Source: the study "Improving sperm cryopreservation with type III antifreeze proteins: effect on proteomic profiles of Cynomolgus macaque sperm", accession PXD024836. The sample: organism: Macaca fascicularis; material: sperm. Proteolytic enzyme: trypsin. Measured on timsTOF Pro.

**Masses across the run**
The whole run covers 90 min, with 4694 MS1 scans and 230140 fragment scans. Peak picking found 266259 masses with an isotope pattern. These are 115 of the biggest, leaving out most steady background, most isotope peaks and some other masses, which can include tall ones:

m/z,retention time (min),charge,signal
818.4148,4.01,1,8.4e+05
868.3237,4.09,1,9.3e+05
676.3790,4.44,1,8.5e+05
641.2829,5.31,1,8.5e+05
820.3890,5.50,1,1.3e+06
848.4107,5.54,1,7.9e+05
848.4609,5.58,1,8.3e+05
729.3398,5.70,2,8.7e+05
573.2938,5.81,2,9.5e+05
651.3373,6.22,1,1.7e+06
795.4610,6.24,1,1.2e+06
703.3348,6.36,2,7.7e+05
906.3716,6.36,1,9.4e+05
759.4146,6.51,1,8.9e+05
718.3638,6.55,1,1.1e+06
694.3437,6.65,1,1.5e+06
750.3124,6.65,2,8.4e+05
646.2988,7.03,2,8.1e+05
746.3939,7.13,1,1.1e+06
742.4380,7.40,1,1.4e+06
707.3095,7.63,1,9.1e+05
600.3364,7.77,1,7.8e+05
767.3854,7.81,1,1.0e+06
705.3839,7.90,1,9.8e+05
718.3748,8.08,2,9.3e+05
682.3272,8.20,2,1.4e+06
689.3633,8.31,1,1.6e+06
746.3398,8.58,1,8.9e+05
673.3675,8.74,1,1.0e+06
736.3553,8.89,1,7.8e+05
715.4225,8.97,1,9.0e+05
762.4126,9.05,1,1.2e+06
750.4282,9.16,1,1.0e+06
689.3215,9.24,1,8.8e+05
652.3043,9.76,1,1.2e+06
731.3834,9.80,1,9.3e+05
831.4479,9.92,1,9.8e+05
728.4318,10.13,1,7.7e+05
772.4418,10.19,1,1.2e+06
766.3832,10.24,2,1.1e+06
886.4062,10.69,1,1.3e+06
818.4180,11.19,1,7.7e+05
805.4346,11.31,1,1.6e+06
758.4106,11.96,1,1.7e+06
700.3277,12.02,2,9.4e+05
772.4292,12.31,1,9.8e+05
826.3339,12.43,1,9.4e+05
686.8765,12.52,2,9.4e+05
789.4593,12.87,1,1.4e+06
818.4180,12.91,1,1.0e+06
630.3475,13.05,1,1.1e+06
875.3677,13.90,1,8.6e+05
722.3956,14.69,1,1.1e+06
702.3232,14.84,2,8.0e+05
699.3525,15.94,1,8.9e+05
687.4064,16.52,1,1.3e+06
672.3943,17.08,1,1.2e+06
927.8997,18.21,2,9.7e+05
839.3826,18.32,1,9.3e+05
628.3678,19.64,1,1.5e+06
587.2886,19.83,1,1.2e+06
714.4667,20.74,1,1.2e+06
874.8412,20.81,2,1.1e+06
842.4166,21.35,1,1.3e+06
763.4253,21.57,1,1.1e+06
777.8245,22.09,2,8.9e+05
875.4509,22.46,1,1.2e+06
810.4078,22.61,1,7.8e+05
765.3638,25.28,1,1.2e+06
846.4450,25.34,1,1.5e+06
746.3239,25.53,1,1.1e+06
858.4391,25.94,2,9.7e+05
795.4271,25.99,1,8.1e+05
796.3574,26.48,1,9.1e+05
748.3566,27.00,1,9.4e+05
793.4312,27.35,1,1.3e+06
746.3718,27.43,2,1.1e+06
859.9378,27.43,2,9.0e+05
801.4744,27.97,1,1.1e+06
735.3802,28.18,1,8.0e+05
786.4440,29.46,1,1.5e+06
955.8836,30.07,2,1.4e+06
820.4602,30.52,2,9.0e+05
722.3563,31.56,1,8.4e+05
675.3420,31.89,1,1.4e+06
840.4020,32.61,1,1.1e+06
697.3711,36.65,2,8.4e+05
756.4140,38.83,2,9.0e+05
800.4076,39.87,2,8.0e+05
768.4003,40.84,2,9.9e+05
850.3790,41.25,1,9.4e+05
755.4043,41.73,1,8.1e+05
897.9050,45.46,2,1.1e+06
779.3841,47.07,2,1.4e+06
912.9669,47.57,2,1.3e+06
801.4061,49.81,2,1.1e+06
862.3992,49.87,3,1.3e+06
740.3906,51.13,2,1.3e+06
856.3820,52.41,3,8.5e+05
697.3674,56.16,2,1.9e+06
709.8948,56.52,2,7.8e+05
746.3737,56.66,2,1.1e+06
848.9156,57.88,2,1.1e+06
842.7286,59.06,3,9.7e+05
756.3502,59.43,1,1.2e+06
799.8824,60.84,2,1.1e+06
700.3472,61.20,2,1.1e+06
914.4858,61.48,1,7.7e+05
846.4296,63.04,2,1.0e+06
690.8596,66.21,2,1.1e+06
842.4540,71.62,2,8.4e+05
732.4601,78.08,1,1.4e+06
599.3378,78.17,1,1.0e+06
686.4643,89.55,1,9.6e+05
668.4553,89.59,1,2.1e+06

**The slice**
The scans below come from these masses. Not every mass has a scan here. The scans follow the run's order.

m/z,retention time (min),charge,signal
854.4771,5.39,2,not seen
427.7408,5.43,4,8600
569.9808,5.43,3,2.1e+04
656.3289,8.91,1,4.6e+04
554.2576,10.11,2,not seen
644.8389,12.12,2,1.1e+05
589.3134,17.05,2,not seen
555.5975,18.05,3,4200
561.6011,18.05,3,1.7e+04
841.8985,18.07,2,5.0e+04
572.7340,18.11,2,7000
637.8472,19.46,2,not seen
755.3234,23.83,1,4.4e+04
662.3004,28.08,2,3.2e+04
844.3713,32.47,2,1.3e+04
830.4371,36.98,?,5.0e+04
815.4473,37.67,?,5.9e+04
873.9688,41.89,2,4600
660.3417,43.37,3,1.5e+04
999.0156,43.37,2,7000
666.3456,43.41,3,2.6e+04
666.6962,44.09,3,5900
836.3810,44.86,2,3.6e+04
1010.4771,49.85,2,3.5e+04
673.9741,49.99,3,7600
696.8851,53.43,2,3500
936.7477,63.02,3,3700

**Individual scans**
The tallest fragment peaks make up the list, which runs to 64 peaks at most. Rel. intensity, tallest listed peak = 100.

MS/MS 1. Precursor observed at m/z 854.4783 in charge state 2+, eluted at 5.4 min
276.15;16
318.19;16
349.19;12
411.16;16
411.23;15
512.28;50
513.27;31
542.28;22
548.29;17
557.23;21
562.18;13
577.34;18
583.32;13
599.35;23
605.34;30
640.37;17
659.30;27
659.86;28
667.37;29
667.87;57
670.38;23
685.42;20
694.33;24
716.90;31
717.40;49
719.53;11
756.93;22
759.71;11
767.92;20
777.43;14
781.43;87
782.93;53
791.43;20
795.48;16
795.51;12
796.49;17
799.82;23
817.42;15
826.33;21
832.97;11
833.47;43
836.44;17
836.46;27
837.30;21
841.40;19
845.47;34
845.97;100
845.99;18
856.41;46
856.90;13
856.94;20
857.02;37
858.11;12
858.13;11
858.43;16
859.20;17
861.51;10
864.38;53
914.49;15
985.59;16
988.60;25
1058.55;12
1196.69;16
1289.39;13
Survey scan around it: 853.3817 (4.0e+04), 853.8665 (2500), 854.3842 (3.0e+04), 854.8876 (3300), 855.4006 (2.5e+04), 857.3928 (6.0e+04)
Explained peaks: 276.15 [y2], 512.28 [y4], 583.32 [y5], 817.42 [y7], 914.49 [y8], 988.60 [b9], 1196.69 [b11], 667.37 [b12++], 716.90 [b13++], 781.43 [b14++], 513.27 [y9-NH3++], 767.92 [y14-NH3++], 845.47 [precursor-H2O++], 845.97 [precursor-NH3++], 542.28 [internal PHAHV], 717.40 [b13++ iso1]
Likeliest peptide: RPTTPIKPPHAHVEK - 0.98

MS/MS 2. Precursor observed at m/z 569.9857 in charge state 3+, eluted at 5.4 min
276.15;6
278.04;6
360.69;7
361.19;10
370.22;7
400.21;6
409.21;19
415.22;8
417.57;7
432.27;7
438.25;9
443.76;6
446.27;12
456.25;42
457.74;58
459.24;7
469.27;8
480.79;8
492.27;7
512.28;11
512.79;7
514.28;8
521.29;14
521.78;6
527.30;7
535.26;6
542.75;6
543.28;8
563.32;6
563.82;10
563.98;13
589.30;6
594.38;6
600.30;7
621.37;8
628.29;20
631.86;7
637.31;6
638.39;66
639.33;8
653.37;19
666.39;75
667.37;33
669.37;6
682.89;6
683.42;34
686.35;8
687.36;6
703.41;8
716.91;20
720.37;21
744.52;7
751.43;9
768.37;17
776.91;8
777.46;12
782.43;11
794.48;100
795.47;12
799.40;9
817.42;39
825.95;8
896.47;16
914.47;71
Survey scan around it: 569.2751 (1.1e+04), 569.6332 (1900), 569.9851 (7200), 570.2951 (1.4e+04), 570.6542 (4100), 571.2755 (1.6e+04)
Same neutral mass as scan 1, in a different charge state and at about the same time. Recurring here: scan 1's b12++, b13++, y2, y4, y7 and y8.
Explained peaks: 276.15 [y2], 512.28 [y4], 720.37 [y6], 360.69 [y6++], 817.42 [y7], 409.21 [y7++], 914.47 [y8], 457.74 [y8++], 521.78 [y9++], 456.25 [b4], 666.39 [b6], 794.48 [b7], 446.27 [b8++], 563.32 [b10++], 667.37 [b12++], 716.91 [b13++], 799.40 [y7-H2O], 400.21 [y7-H2O++], 896.47 [y8-H2O], 438.25 [b4-H2O], 777.46 [b7-NH3], 638.39 [a6], 563.98 [precursor-H2O+++], 639.33 [internal PPHAHV]
Likeliest peptide: RPTTPIKPPHAHVEK - 0.99

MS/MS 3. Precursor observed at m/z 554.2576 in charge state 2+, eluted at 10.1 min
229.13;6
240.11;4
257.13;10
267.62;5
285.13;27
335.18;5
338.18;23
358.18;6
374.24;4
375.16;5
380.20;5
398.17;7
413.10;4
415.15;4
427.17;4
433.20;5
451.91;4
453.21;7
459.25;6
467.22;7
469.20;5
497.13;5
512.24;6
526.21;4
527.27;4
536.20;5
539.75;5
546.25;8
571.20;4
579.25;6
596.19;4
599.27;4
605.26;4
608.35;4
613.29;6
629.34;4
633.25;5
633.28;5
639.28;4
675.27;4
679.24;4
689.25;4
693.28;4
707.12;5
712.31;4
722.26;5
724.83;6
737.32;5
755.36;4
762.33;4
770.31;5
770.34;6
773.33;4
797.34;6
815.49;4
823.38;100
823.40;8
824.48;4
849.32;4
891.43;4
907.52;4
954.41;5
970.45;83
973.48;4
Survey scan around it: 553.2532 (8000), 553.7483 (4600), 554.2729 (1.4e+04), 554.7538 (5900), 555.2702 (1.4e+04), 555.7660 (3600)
Explained peaks: 338.18 [y2], 467.22 [y3], 823.40 [y6], 970.45 [y7], 285.13 [b2], 770.34 [b6], 579.25 [y4-NH3], 693.28 [y5-NH3], 380.20 [b3-H2O], 257.13 [a2], 536.20 [internal NEEY]
Likeliest peptide: HFLNEEYR - 0.90

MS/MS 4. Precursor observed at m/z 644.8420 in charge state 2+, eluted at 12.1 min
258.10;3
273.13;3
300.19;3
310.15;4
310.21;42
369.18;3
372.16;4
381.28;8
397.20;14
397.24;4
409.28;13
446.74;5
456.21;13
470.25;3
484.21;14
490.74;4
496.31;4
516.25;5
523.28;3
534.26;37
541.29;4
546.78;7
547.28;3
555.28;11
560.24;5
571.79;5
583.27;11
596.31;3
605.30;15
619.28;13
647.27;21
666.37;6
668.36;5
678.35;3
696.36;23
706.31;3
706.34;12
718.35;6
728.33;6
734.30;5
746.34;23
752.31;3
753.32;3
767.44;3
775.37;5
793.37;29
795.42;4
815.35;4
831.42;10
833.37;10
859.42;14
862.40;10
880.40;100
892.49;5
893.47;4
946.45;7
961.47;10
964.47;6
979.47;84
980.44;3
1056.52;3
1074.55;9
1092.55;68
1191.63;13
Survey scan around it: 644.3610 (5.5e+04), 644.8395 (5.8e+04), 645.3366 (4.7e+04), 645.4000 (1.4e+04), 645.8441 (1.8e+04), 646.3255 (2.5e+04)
Explained peaks: 397.20 [y3], 534.26 [y4], 605.30 [y5], 706.34 [y6], 793.37 [y7], 880.40 [y8], 979.47 [y9], 1092.55 [y10], 546.78 [y10++], 1191.63 [y11], 596.31 [y11++], 310.21 [b3], 409.28 [b4], 496.31 [b5], 892.49 [b9], 446.74 [b9++], 571.79 [b11++], 516.25 [y4-H2O], 775.37 [y7-H2O], 862.40 [y8-H2O], 961.47 [y9-H2O], 1074.55 [y10-H2O], 666.37 [b7-H2O], 381.28 [a4], 300.19 [internal IVS], 310.15 [internal TAH], 372.16 [internal AHY]
Likeliest peptide: PVIVSSTAHYSK - 0.99

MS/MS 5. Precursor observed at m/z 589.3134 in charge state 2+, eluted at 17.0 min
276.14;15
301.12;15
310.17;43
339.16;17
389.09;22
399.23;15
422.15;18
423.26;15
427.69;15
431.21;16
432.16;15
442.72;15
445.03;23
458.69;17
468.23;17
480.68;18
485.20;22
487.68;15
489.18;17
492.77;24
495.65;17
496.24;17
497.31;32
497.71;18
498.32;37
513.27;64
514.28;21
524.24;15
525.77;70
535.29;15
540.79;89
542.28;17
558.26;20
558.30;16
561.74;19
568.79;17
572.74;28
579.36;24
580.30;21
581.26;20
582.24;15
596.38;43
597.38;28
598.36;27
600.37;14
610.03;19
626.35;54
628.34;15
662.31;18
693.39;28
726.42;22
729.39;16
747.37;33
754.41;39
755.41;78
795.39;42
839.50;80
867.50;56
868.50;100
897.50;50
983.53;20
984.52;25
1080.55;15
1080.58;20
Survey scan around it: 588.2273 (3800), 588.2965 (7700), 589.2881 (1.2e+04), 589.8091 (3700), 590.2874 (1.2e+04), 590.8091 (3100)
Explained peaks: 497.31 [y4], 596.38 [y5], 983.53 [y9], 1080.58 [y10], 540.79 [y10++], 339.16 [b4], 582.24 [b6], 579.36 [y5-NH3], 693.39 [y6-H2O]
Likeliest peptide: PPSGQDVPRPK - 0.60

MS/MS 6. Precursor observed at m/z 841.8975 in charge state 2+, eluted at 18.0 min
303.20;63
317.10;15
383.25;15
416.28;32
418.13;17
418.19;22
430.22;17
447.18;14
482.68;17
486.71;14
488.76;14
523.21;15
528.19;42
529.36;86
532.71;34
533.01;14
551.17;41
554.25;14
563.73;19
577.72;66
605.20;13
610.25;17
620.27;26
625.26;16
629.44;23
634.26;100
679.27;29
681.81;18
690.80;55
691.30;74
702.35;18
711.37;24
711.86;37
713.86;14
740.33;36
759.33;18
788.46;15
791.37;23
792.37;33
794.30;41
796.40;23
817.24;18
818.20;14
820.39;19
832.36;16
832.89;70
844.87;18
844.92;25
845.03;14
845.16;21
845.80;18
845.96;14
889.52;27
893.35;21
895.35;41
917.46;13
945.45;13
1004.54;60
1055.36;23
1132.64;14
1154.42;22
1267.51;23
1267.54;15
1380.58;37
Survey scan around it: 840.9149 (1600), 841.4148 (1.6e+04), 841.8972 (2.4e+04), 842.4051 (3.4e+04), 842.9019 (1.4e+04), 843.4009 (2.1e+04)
Explained peaks: 303.20 [y3], 416.28 [y4], 529.36 [y5], 788.46 [y7], 889.52 [y8], 1004.54 [y9], 1132.64 [y10], 711.37 [y13++], 791.37 [y14++], 551.17 [b5], 679.27 [b6], 794.30 [b7], 895.35 [b8], 1055.36 [b9], 528.19 [b9++], 1154.42 [b10], 577.72 [b10++], 1267.54 [b11], 634.26 [b11++], 1380.58 [b12], 690.80 [b12++], 740.33 [b13++], 702.35 [y13-H2O++], 418.13 [b4-H2O], 625.26 [b11-H2O++], 681.81 [b12-H2O++], 832.89 [precursor-H2O++], 418.19 [internal SSDK], 691.30 [b12++ iso1]
Likeliest peptide: TC[Carbamidomethyl]SSDKDTC[Carbamidomethyl]VLLVGK - 0.99

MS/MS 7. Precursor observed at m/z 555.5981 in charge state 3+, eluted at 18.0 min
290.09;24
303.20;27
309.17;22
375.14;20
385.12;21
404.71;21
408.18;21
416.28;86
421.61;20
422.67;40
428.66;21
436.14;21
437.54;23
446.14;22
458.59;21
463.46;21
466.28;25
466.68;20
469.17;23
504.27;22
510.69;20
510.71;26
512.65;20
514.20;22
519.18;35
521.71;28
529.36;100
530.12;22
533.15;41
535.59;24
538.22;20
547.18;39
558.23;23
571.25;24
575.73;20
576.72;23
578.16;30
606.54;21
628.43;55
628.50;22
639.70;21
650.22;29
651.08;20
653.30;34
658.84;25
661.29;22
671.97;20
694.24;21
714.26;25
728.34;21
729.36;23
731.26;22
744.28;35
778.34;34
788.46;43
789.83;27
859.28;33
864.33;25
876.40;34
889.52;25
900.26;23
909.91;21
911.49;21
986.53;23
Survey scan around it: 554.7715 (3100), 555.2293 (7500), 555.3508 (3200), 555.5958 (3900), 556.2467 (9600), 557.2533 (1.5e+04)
Explained peaks: 303.20 [y3], 416.28 [y4], 529.36 [y5], 628.43 [y6], 788.46 [y7], 889.52 [y8], 986.53 [y9], 658.84 [y12++], 436.14 [b4], 519.18 [b9++], 533.15 [b5-H2O], 290.09 [internal SSD]
Likeliest peptide: TC[Carbamidomethyl]SSDKD[Dehydrated]TC[Carbamidomethyl]VLLVGK - 0.40 / TC[Carbamidomethyl]SSDKDT[Dehydrated]C[Carbamidomethyl]VLLVGK - 0.15 / TC[Carbamidomethyl]SSD[Dehydrated]KDTC[Carbamidomethyl]VLLVGK - 0.15 / TC[Carbamidomethyl]SS[Dehydrated]DKDTC[Carbamidomethyl]VLLVGK - 0.10
The site of the modification is ambiguous.

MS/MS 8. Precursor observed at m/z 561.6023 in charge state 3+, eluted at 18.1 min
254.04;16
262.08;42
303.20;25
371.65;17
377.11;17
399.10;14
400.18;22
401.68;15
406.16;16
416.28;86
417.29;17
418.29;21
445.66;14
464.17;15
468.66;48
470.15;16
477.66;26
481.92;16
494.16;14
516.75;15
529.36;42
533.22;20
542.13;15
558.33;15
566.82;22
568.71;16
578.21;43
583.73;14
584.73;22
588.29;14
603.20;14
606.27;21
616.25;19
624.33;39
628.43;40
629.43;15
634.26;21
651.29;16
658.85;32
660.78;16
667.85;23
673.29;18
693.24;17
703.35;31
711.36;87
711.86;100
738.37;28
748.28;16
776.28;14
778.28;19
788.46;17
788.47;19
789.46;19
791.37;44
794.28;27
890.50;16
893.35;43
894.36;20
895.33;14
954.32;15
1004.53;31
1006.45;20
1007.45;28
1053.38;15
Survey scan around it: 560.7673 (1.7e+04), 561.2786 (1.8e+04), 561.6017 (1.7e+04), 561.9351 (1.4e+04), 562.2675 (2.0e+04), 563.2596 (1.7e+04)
The same neutral mass as scan 6, in a different charge state and at about the same time. Recurring here: that scan's b11++, y3, y4, y5, y7, y9, y13++ and y14++.
Explained peaks: 303.20 [y3], 416.28 [y4], 529.36 [y5], 628.43 [y6], 788.47 [y7], 1004.53 [y9], 566.82 [y10++], 624.33 [y11++], 667.85 [y12++], 711.36 [y13++], 791.37 [y14++], 262.08 [b2], 794.28 [b7], 895.33 [b8], 634.26 [b11++], 658.85 [y12-H2O++], 776.28 [b7-H2O], 568.71 [b10-H2O++], 377.11 [internal DTC[Carbamidomethyl]], 711.86 [y13++ iso1]
Likeliest peptide: TC[Carbamidomethyl]SSDKDTC[Carbamidomethyl]VLLVGK - 0.99

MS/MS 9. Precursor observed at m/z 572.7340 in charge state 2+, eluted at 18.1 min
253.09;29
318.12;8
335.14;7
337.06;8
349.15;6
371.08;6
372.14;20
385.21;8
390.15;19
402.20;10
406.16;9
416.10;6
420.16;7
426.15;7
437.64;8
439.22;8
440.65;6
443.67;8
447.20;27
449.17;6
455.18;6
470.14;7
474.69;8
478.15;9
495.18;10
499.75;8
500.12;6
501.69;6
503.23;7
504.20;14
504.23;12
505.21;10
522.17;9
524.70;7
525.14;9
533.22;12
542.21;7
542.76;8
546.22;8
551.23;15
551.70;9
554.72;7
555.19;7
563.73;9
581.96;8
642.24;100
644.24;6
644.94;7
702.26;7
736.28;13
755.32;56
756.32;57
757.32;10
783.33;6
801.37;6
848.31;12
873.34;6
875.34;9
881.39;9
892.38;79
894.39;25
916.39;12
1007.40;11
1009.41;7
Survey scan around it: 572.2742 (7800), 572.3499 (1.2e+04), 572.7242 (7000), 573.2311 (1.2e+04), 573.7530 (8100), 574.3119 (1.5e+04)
Explained peaks: 335.14 [y2], 495.18 [y3], 642.24 [y4], 755.32 [y5], 892.38 [y6], 1007.40 [y7], 253.09 [b2], 390.15 [b3], 503.23 [b4], 478.15 [y3-NH3], 372.14 [b3-H2O], 563.73 [precursor-H2O++]
Likeliest peptide: HDHIFC[Carbamidomethyl]C[Carbamidomethyl]R - 0.99

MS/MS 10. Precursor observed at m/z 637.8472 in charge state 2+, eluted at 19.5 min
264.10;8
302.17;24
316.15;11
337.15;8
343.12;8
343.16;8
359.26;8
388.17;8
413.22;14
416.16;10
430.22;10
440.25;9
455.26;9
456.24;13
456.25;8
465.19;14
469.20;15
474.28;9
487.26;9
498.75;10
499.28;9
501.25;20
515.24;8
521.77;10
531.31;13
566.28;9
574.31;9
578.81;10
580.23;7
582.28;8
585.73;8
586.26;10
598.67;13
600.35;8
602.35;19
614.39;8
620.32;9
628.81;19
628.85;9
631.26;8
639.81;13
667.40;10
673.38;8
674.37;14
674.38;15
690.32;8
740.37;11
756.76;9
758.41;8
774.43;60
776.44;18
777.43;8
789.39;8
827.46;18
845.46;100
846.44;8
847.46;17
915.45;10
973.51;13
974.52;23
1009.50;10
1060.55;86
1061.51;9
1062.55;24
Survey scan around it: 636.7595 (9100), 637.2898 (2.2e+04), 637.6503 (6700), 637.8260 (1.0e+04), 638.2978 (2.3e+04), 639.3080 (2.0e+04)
Explained peaks: 359.26 [y3], 474.28 [y4], 531.31 [y5], 602.35 [y6], 673.38 [y7], 774.43 [y8], 845.46 [y9], 973.51 [y10], 487.26 [y10++], 1060.55 [y11], 302.17 [b3], 430.22 [b4], 827.46 [y9-H2O], 521.77 [y11-H2O++], 578.81 [y12-NH3++], 628.85 [precursor-H2O++], 343.16 [internal AGDV]
Likeliest peptide: TISQATAAGDVIK - 0.99

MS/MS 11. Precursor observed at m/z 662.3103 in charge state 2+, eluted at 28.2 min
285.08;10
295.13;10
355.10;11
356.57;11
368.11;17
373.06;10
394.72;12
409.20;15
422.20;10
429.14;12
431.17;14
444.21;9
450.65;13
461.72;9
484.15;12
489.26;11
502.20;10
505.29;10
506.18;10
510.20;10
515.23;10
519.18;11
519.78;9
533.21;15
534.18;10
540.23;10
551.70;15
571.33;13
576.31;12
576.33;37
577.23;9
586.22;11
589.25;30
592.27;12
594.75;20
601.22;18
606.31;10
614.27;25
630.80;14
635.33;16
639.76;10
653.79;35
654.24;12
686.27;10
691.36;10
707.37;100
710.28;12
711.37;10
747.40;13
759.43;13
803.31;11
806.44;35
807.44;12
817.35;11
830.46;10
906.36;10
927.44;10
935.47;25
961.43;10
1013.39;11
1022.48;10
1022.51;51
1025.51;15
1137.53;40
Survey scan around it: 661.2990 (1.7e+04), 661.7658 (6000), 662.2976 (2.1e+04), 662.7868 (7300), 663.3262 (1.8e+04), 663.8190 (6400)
Explained peaks: 505.29 [y5], 576.33 [y6], 707.37 [y7], 806.44 [y8], 935.47 [y9], 1022.51 [y10], 1137.53 [y11], 906.36 [b8], 394.72 [y8-H2O++], 653.79 [precursor-NH3++], 431.17 [internal DSEV]
Likeliest peptide: WDSEVMASTAVK - 0.99

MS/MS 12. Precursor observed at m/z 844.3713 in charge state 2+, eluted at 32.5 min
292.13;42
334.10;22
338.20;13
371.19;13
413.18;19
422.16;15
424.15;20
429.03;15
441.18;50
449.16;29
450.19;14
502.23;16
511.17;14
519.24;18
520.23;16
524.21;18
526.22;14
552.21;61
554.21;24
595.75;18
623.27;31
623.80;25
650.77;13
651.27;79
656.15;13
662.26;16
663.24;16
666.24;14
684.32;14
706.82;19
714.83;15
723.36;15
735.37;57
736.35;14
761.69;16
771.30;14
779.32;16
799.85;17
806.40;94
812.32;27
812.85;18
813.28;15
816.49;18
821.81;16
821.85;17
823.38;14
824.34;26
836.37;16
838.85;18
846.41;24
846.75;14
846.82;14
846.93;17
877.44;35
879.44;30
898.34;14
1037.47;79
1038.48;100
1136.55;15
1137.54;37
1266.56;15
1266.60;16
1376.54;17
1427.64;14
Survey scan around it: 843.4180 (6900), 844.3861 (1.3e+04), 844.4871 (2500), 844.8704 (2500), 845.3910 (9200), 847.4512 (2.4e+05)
Explained peaks: 735.37 [y6], 806.40 [y7], 877.44 [y8], 1037.47 [y9], 519.24 [y9++], 1136.55 [y10], 1427.64 [y12], 424.15 [b3], 552.21 [b4], 651.27 [b5], 623.80 [y11-H2O++], 334.10 [internal ADM[Oxidation]], 520.23 [internal EYQV], 1038.48 [y9 iso1]
Likeliest peptide: MEYQVC[Carbamidomethyl]AADM[Oxidation]NVLK - 0.99

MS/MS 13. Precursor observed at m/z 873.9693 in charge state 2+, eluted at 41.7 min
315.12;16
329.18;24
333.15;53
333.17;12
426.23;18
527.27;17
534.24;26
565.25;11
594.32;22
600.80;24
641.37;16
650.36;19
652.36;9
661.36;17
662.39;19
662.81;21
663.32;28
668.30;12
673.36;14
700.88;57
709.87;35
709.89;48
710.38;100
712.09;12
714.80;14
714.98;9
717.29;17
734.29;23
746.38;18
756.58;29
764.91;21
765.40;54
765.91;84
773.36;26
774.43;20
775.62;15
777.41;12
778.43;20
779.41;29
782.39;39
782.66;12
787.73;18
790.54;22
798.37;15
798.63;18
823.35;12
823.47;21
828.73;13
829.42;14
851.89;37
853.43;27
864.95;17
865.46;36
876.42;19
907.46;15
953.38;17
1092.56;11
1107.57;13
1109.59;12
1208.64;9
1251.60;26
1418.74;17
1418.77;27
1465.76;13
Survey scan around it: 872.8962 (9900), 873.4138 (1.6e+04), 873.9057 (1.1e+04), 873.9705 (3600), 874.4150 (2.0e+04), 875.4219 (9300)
Explained peaks: 650.36 [y5], 779.41 [y6], 907.46 [y7], 1107.57 [y9], 1208.64 [y10], 661.36 [y11++], 1418.77 [y12], 709.89 [y12++], 329.18 [b3], 426.23 [b4], 652.36 [y11-H2O++], 700.88 [y12-H2O++], 764.91 [y13-H2O++], 765.40 [y13-NH3++], 710.38 [b7-NH3], 823.47 [b8-NH3], 865.46 [precursor-NH3++]
Likeliest peptide: SIQPLTSLQEHQLPR - 0.99

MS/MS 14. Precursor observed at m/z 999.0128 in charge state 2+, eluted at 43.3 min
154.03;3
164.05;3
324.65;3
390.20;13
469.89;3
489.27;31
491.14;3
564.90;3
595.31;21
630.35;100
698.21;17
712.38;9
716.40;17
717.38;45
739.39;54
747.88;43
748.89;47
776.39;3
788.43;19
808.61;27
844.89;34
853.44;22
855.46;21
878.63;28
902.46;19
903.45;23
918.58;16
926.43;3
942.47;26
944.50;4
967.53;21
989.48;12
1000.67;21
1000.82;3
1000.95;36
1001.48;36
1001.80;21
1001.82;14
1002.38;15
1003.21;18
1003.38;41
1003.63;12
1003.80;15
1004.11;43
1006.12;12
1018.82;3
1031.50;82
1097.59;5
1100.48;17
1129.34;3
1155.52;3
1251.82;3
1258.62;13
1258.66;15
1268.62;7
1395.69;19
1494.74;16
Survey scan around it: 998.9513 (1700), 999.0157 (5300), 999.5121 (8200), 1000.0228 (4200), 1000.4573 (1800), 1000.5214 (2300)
Explained peaks: 630.35 [y6], 717.38 [y7], 788.43 [y8], 902.46 [y9], 1031.50 [y10], 1258.62 [y12], 1395.69 [y13], 1494.74 [y14], 747.88 [y14++], 942.47 [y17++], 739.39 [b6], 853.44 [b7], 903.45 [b17-NH3++], 390.20 [internal LFE], 489.27 [internal LFEV]
Likeliest peptide: LLFEVHNIENASPATVSR - 0.99

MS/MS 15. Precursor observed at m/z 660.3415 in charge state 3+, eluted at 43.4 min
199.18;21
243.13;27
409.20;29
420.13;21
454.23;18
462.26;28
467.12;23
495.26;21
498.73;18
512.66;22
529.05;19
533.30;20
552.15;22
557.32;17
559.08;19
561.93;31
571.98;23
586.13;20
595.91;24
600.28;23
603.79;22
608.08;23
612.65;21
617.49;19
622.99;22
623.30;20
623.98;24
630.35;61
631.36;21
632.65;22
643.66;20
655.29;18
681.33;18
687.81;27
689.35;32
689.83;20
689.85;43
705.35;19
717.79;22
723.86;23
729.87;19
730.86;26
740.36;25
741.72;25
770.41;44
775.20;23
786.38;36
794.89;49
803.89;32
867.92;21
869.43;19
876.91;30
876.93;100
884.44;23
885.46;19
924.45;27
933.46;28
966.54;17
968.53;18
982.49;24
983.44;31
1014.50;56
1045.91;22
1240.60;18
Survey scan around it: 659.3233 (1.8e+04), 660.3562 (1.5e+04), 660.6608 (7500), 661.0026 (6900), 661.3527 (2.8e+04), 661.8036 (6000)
Relative to scan 14, the neutral mass is about 18.01 Da lighter. Recurring here: scan 14's y6. Shifted by that mass, divided by the ion's charge: that scan's y8 to 770.41, y9 to 884.44, y12 to 1240.60, y17++ to 933.46.
Explained peaks: 462.26 [y4], 533.30 [y5], 630.35 [y6], 770.41 [y8], 884.44 [y9], 1240.60 [y12], 689.35 [y13++], 876.93 [y16++], 933.46 [y17++], 966.54 [b8], 723.86 [b13++], 498.73 [y10-NH3++], 729.87 [y14-H2O++], 794.89 [y15-NH3++], 867.92 [y16-H2O++], 924.45 [y17-H2O++], 199.18 [a2], 689.85 [y13++ iso1]
Likeliest peptide: LLFEVHNIENAS[Dehydrated]PATVSR - 0.85

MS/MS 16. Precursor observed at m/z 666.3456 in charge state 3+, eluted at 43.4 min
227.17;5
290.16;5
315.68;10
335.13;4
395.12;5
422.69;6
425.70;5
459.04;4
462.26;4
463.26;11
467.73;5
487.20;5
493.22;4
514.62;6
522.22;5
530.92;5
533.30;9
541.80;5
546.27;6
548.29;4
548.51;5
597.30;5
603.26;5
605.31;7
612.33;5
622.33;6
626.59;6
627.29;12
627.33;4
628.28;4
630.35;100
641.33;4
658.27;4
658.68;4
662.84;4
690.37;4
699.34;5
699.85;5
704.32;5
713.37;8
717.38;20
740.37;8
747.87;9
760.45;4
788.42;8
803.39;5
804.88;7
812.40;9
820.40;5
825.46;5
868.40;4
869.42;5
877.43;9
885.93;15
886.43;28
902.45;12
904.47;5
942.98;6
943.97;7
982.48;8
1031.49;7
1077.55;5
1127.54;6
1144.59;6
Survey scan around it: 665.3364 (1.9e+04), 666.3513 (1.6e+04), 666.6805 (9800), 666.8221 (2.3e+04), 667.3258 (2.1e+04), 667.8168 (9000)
Same neutral mass as scan 14, at another charge and at about the same time. Recurring here: scan 14's y6, y7, y8, y9, y10 and y14++.
Explained peaks: 462.26 [y4], 533.30 [y5], 630.35 [y6], 315.68 [y6++], 717.38 [y7], 788.42 [y8], 902.45 [y9], 1031.49 [y10], 1144.59 [y11], 747.87 [y14++], 812.40 [y15++], 885.93 [y16++], 227.17 [b2], 548.29 [b9++], 605.31 [b10++], 612.33 [y6-H2O], 1127.54 [y11-NH3], 803.39 [y15-H2O++], 1077.55 [b9-H2O], 886.43 [y16++ iso1]
Likeliest peptide: LLFEVHNIENASPATVSR - 0.99

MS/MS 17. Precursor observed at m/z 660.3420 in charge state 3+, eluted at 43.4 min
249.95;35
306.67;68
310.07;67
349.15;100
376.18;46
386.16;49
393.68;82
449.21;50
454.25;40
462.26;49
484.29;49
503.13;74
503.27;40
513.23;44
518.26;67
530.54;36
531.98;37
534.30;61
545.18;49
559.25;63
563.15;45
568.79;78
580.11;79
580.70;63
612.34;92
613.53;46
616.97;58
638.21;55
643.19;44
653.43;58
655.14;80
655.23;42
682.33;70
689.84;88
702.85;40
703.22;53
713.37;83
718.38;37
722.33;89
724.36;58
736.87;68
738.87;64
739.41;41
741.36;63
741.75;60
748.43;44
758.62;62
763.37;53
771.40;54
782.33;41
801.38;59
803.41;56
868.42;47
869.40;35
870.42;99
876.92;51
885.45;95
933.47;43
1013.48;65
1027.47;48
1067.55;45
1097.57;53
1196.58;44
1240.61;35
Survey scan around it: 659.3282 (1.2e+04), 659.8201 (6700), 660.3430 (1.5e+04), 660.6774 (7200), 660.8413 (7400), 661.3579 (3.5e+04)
Explained peaks: 612.34 [y6], 306.67 [y6++], 1013.48 [y10], 1240.61 [y12], 738.87 [y14++], 876.92 [y16++], 933.47 [y17++], 739.41 [b6], 682.33 [y7-NH3], 868.42 [y16-NH3++]
Likeliest peptide: LLFEVHNIENASPAT[Dehydrated]VSR - 0.20 / LLFEVHNIENASPATVS[Dehydrated]R - 0.15
The site of the modification is ambiguous.

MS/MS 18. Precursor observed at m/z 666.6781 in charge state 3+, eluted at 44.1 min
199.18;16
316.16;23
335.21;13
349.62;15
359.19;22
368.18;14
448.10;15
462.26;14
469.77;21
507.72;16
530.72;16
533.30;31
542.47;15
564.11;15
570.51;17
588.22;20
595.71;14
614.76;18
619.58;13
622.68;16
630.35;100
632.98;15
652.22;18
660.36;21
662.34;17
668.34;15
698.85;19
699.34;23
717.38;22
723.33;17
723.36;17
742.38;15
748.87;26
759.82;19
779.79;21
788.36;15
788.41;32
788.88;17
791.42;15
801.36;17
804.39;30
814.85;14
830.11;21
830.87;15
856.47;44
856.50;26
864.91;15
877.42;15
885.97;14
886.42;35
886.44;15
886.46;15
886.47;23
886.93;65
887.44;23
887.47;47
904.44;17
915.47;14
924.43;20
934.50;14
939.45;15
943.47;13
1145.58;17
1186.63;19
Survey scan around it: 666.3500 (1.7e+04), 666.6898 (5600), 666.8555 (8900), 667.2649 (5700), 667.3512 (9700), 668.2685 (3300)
Explained peaks: 462.26 [y4], 533.30 [y5], 630.35 [y6], 717.38 [y7], 359.19 [y7++], 788.41 [y8], 698.85 [y13++], 886.44 [y16++], 804.39 [y15-NH3++], 877.42 [y16-H2O++], 199.18 [a2]
Likeliest peptide: LLFEVHN[Deamidated]IENASPATVSR - 0.45 / LLFEVHNIEN[Deamidated]ASPATVSR - 0.35
The site of the modification is ambiguous.

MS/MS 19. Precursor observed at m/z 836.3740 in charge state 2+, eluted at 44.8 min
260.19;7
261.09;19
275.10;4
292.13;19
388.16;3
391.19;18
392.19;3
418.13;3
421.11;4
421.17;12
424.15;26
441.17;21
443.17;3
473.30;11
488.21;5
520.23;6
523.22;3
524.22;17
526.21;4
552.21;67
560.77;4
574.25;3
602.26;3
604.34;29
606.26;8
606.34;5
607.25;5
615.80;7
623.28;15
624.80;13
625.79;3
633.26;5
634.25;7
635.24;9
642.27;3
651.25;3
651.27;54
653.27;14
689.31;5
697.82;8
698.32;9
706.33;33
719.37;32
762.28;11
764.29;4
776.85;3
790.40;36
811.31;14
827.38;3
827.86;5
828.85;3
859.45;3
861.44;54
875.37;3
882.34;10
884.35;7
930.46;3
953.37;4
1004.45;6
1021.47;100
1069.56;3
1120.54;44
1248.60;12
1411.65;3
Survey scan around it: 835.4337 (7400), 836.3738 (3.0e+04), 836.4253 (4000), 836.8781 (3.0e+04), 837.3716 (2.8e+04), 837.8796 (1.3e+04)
Against scan 12, the neutral mass is about 15.99 Da lighter. Shared peaks include that scan's b3, b4 and b5. Shifted by that mass: that scan's y6 to 719.37, y7 to 790.40, y8 to 861.44, y9 to 1021.47, y10 to 1120.54.
Explained peaks: 260.19 [y2], 473.30 [y4], 604.34 [y5], 719.37 [y6], 790.40 [y7], 861.44 [y8], 1021.47 [y9], 1120.54 [y10], 560.77 [y10++], 1248.60 [y11], 624.80 [y11++], 1411.65 [y12], 706.33 [y12++], 261.09 [b2], 424.15 [b3], 552.21 [b4], 651.27 [b5], 811.31 [b6], 882.34 [b7], 953.37 [b8], 1004.45 [y9-NH3], 615.80 [y11-H2O++], 697.82 [y12-NH3++], 633.26 [b5-H2O], 634.25 [b5-NH3], 524.22 [a4], 623.28 [a5], 827.38 [precursor-H2O++], 827.86 [precursor-NH3++], 292.13 [internal YQ], 388.16 [internal QVC[Carbamidomethyl]], 391.19 [internal YQV], 418.13 [internal C[Carbamidomethyl]AAD], 421.17 [internal EYQ], 520.23 [internal EYQV], 698.32 [y12-NH3++ iso1]
Likeliest peptide: MEYQVC[Carbamidomethyl]AADMNVLK - 0.99

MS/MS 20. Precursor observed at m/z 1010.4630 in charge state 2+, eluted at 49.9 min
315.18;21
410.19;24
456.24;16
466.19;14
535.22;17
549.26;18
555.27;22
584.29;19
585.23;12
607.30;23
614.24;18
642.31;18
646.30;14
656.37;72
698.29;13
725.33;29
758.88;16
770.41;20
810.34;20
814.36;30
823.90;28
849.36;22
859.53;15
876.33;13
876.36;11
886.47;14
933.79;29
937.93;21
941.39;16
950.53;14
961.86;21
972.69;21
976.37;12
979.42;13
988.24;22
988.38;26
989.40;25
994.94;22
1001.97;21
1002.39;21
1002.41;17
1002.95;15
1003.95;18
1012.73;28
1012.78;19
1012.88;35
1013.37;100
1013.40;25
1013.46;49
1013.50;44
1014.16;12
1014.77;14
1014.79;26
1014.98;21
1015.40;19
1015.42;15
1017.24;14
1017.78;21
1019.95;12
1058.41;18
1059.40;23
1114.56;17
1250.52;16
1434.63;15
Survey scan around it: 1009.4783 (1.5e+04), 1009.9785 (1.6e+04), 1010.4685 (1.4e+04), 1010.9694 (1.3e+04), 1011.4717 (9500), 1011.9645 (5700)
Explained peaks: 535.22 [y4], 698.29 [y5], 989.40 [y7], 1250.52 [y9], 315.18 [b2], 656.37 [b5], 770.41 [b6], 1013.50 [b8-H2O]
Likeliest peptide: KWEVLNFNQYYEAC[Carbamidomethyl]R - 0.90

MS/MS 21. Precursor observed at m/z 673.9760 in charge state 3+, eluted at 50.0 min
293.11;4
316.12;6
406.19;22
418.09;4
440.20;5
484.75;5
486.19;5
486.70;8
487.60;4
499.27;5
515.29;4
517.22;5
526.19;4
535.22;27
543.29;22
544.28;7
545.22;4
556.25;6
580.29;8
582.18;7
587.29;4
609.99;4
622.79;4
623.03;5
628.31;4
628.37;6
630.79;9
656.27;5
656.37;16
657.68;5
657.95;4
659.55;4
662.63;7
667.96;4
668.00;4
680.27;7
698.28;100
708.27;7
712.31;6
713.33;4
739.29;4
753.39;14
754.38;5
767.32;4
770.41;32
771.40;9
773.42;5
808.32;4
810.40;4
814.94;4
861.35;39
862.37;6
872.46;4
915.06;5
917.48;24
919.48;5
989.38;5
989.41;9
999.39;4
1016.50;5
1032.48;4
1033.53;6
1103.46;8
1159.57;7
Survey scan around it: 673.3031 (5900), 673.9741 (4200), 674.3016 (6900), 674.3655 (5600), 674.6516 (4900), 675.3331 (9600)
Same neutral mass as scan 20, at another charge and at about the same time. Shared peaks include scan 20's b5, b6, y4, y5 and y7.
Explained peaks: 406.19 [y3], 535.22 [y4], 698.28 [y5], 861.35 [y6], 989.41 [y7], 1103.46 [y8], 543.29 [b4], 656.37 [b5], 770.41 [b6], 917.48 [b7], 1159.57 [b9], 580.29 [b9++], 517.22 [y4-H2O], 680.27 [y5-H2O], 486.70 [y7-NH3++], 753.39 [b6-NH3], 515.29 [a4], 667.96 [precursor-H2O+++], 316.12 [internal WE]
Likeliest peptide: KWEVLNFNQYYEAC[Carbamidomethyl]R - 0.99

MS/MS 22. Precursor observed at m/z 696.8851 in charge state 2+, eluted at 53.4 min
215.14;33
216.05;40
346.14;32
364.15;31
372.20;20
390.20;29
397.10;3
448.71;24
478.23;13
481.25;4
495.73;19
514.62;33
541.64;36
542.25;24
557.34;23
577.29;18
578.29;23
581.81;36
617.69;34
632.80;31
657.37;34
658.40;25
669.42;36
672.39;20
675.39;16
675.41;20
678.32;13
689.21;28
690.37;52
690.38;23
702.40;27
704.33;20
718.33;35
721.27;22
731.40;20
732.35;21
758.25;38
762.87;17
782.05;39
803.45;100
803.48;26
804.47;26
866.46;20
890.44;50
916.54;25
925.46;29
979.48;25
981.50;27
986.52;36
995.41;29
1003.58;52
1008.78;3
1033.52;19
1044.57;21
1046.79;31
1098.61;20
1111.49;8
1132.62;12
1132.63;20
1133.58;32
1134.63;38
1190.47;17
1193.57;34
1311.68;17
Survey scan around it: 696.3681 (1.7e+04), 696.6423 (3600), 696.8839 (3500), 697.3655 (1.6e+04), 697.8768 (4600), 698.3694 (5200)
Explained peaks: 577.29 [y6], 690.38 [y7], 803.45 [y8], 916.54 [y9], 1003.58 [y10], 1132.62 [y11], 390.20 [b3]
Likeliest peptide: LFESLLLTQGGSK - 0.99

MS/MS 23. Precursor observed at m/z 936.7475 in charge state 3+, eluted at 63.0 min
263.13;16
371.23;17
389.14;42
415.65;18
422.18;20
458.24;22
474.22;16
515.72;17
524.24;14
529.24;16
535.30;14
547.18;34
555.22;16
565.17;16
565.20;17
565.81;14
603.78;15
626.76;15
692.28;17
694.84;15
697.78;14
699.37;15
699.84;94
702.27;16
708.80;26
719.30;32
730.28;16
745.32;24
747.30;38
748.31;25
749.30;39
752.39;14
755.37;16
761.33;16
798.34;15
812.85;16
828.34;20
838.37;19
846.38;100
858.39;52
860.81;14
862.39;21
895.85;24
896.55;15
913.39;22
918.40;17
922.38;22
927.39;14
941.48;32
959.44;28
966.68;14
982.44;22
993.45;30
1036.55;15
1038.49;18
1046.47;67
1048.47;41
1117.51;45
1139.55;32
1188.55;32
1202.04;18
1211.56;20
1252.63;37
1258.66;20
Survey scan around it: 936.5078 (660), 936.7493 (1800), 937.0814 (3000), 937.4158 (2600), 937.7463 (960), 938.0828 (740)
Explained peaks: 535.30 [y5], 858.39 [y7], 959.44 [y8], 1046.47 [y9], 1117.51 [y10], 1188.55 [y11], 699.84 [y13++], 389.14 [b3], 747.30 [b6], 846.38 [b7], 1048.47 [b9], 1202.04 [y22-NH3++], 730.28 [b6-NH3], 458.24 [internal PNFV]
Likeliest peptide: DC[Carbamidomethyl]LPNFVTTDSC[Carbamidomethyl]PLAASTC[Carbamidomethyl]YSSTLK - 0.90

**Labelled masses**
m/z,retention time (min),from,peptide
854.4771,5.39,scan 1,RPTTPIKPPHAHVEK
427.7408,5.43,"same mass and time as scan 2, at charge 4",RPTTPIKPPHAHVEK
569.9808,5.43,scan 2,RPTTPIKPPHAHVEK
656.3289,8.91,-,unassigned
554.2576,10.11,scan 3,HFLNEEYR
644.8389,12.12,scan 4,PVIVSSTAHYSK
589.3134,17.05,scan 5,PPSGQDVPRPK (uncertain)
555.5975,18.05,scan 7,TC[Carbamidomethyl]SSDKD[Dehydrated]TC[Carbamidomethyl]VLLVGK (only a guess)
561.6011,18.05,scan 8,TC[Carbamidomethyl]SSDKDTC[Carbamidomethyl]VLLVGK
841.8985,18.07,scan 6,TC[Carbamidomethyl]SSDKDTC[Carbamidomethyl]VLLVGK
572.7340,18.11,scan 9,HDHIFC[Carbamidomethyl]C[Carbamidomethyl]R
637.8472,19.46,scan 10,TISQATAAGDVIK
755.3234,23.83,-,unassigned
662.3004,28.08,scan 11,WDSEVMASTAVK
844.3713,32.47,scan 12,MEYQVC[Carbamidomethyl]AADM[Oxidation]NVLK
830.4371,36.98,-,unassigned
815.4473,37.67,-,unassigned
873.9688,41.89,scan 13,SIQPLTSLQEHQLPR
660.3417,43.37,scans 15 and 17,LLFEVHNIENAS[Dehydrated]PATVSR
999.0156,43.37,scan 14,LLFEVHNIENASPATVSR
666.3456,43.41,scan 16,LLFEVHNIENASPATVSR
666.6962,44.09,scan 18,LLFEVHN[Deamidated]IENASPATVSR (only a guess)
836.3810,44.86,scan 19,MEYQVC[Carbamidomethyl]AADMNVLK
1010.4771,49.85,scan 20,KWEVLNFNQYYEAC[Carbamidomethyl]R
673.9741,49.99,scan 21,KWEVLNFNQYYEAC[Carbamidomethyl]R
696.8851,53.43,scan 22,LFESLLLTQGGSK
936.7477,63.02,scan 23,DC[Carbamidomethyl]LPNFVTTDSC[Carbamidomethyl]PLAASTC[Carbamidomethyl]YSSTLK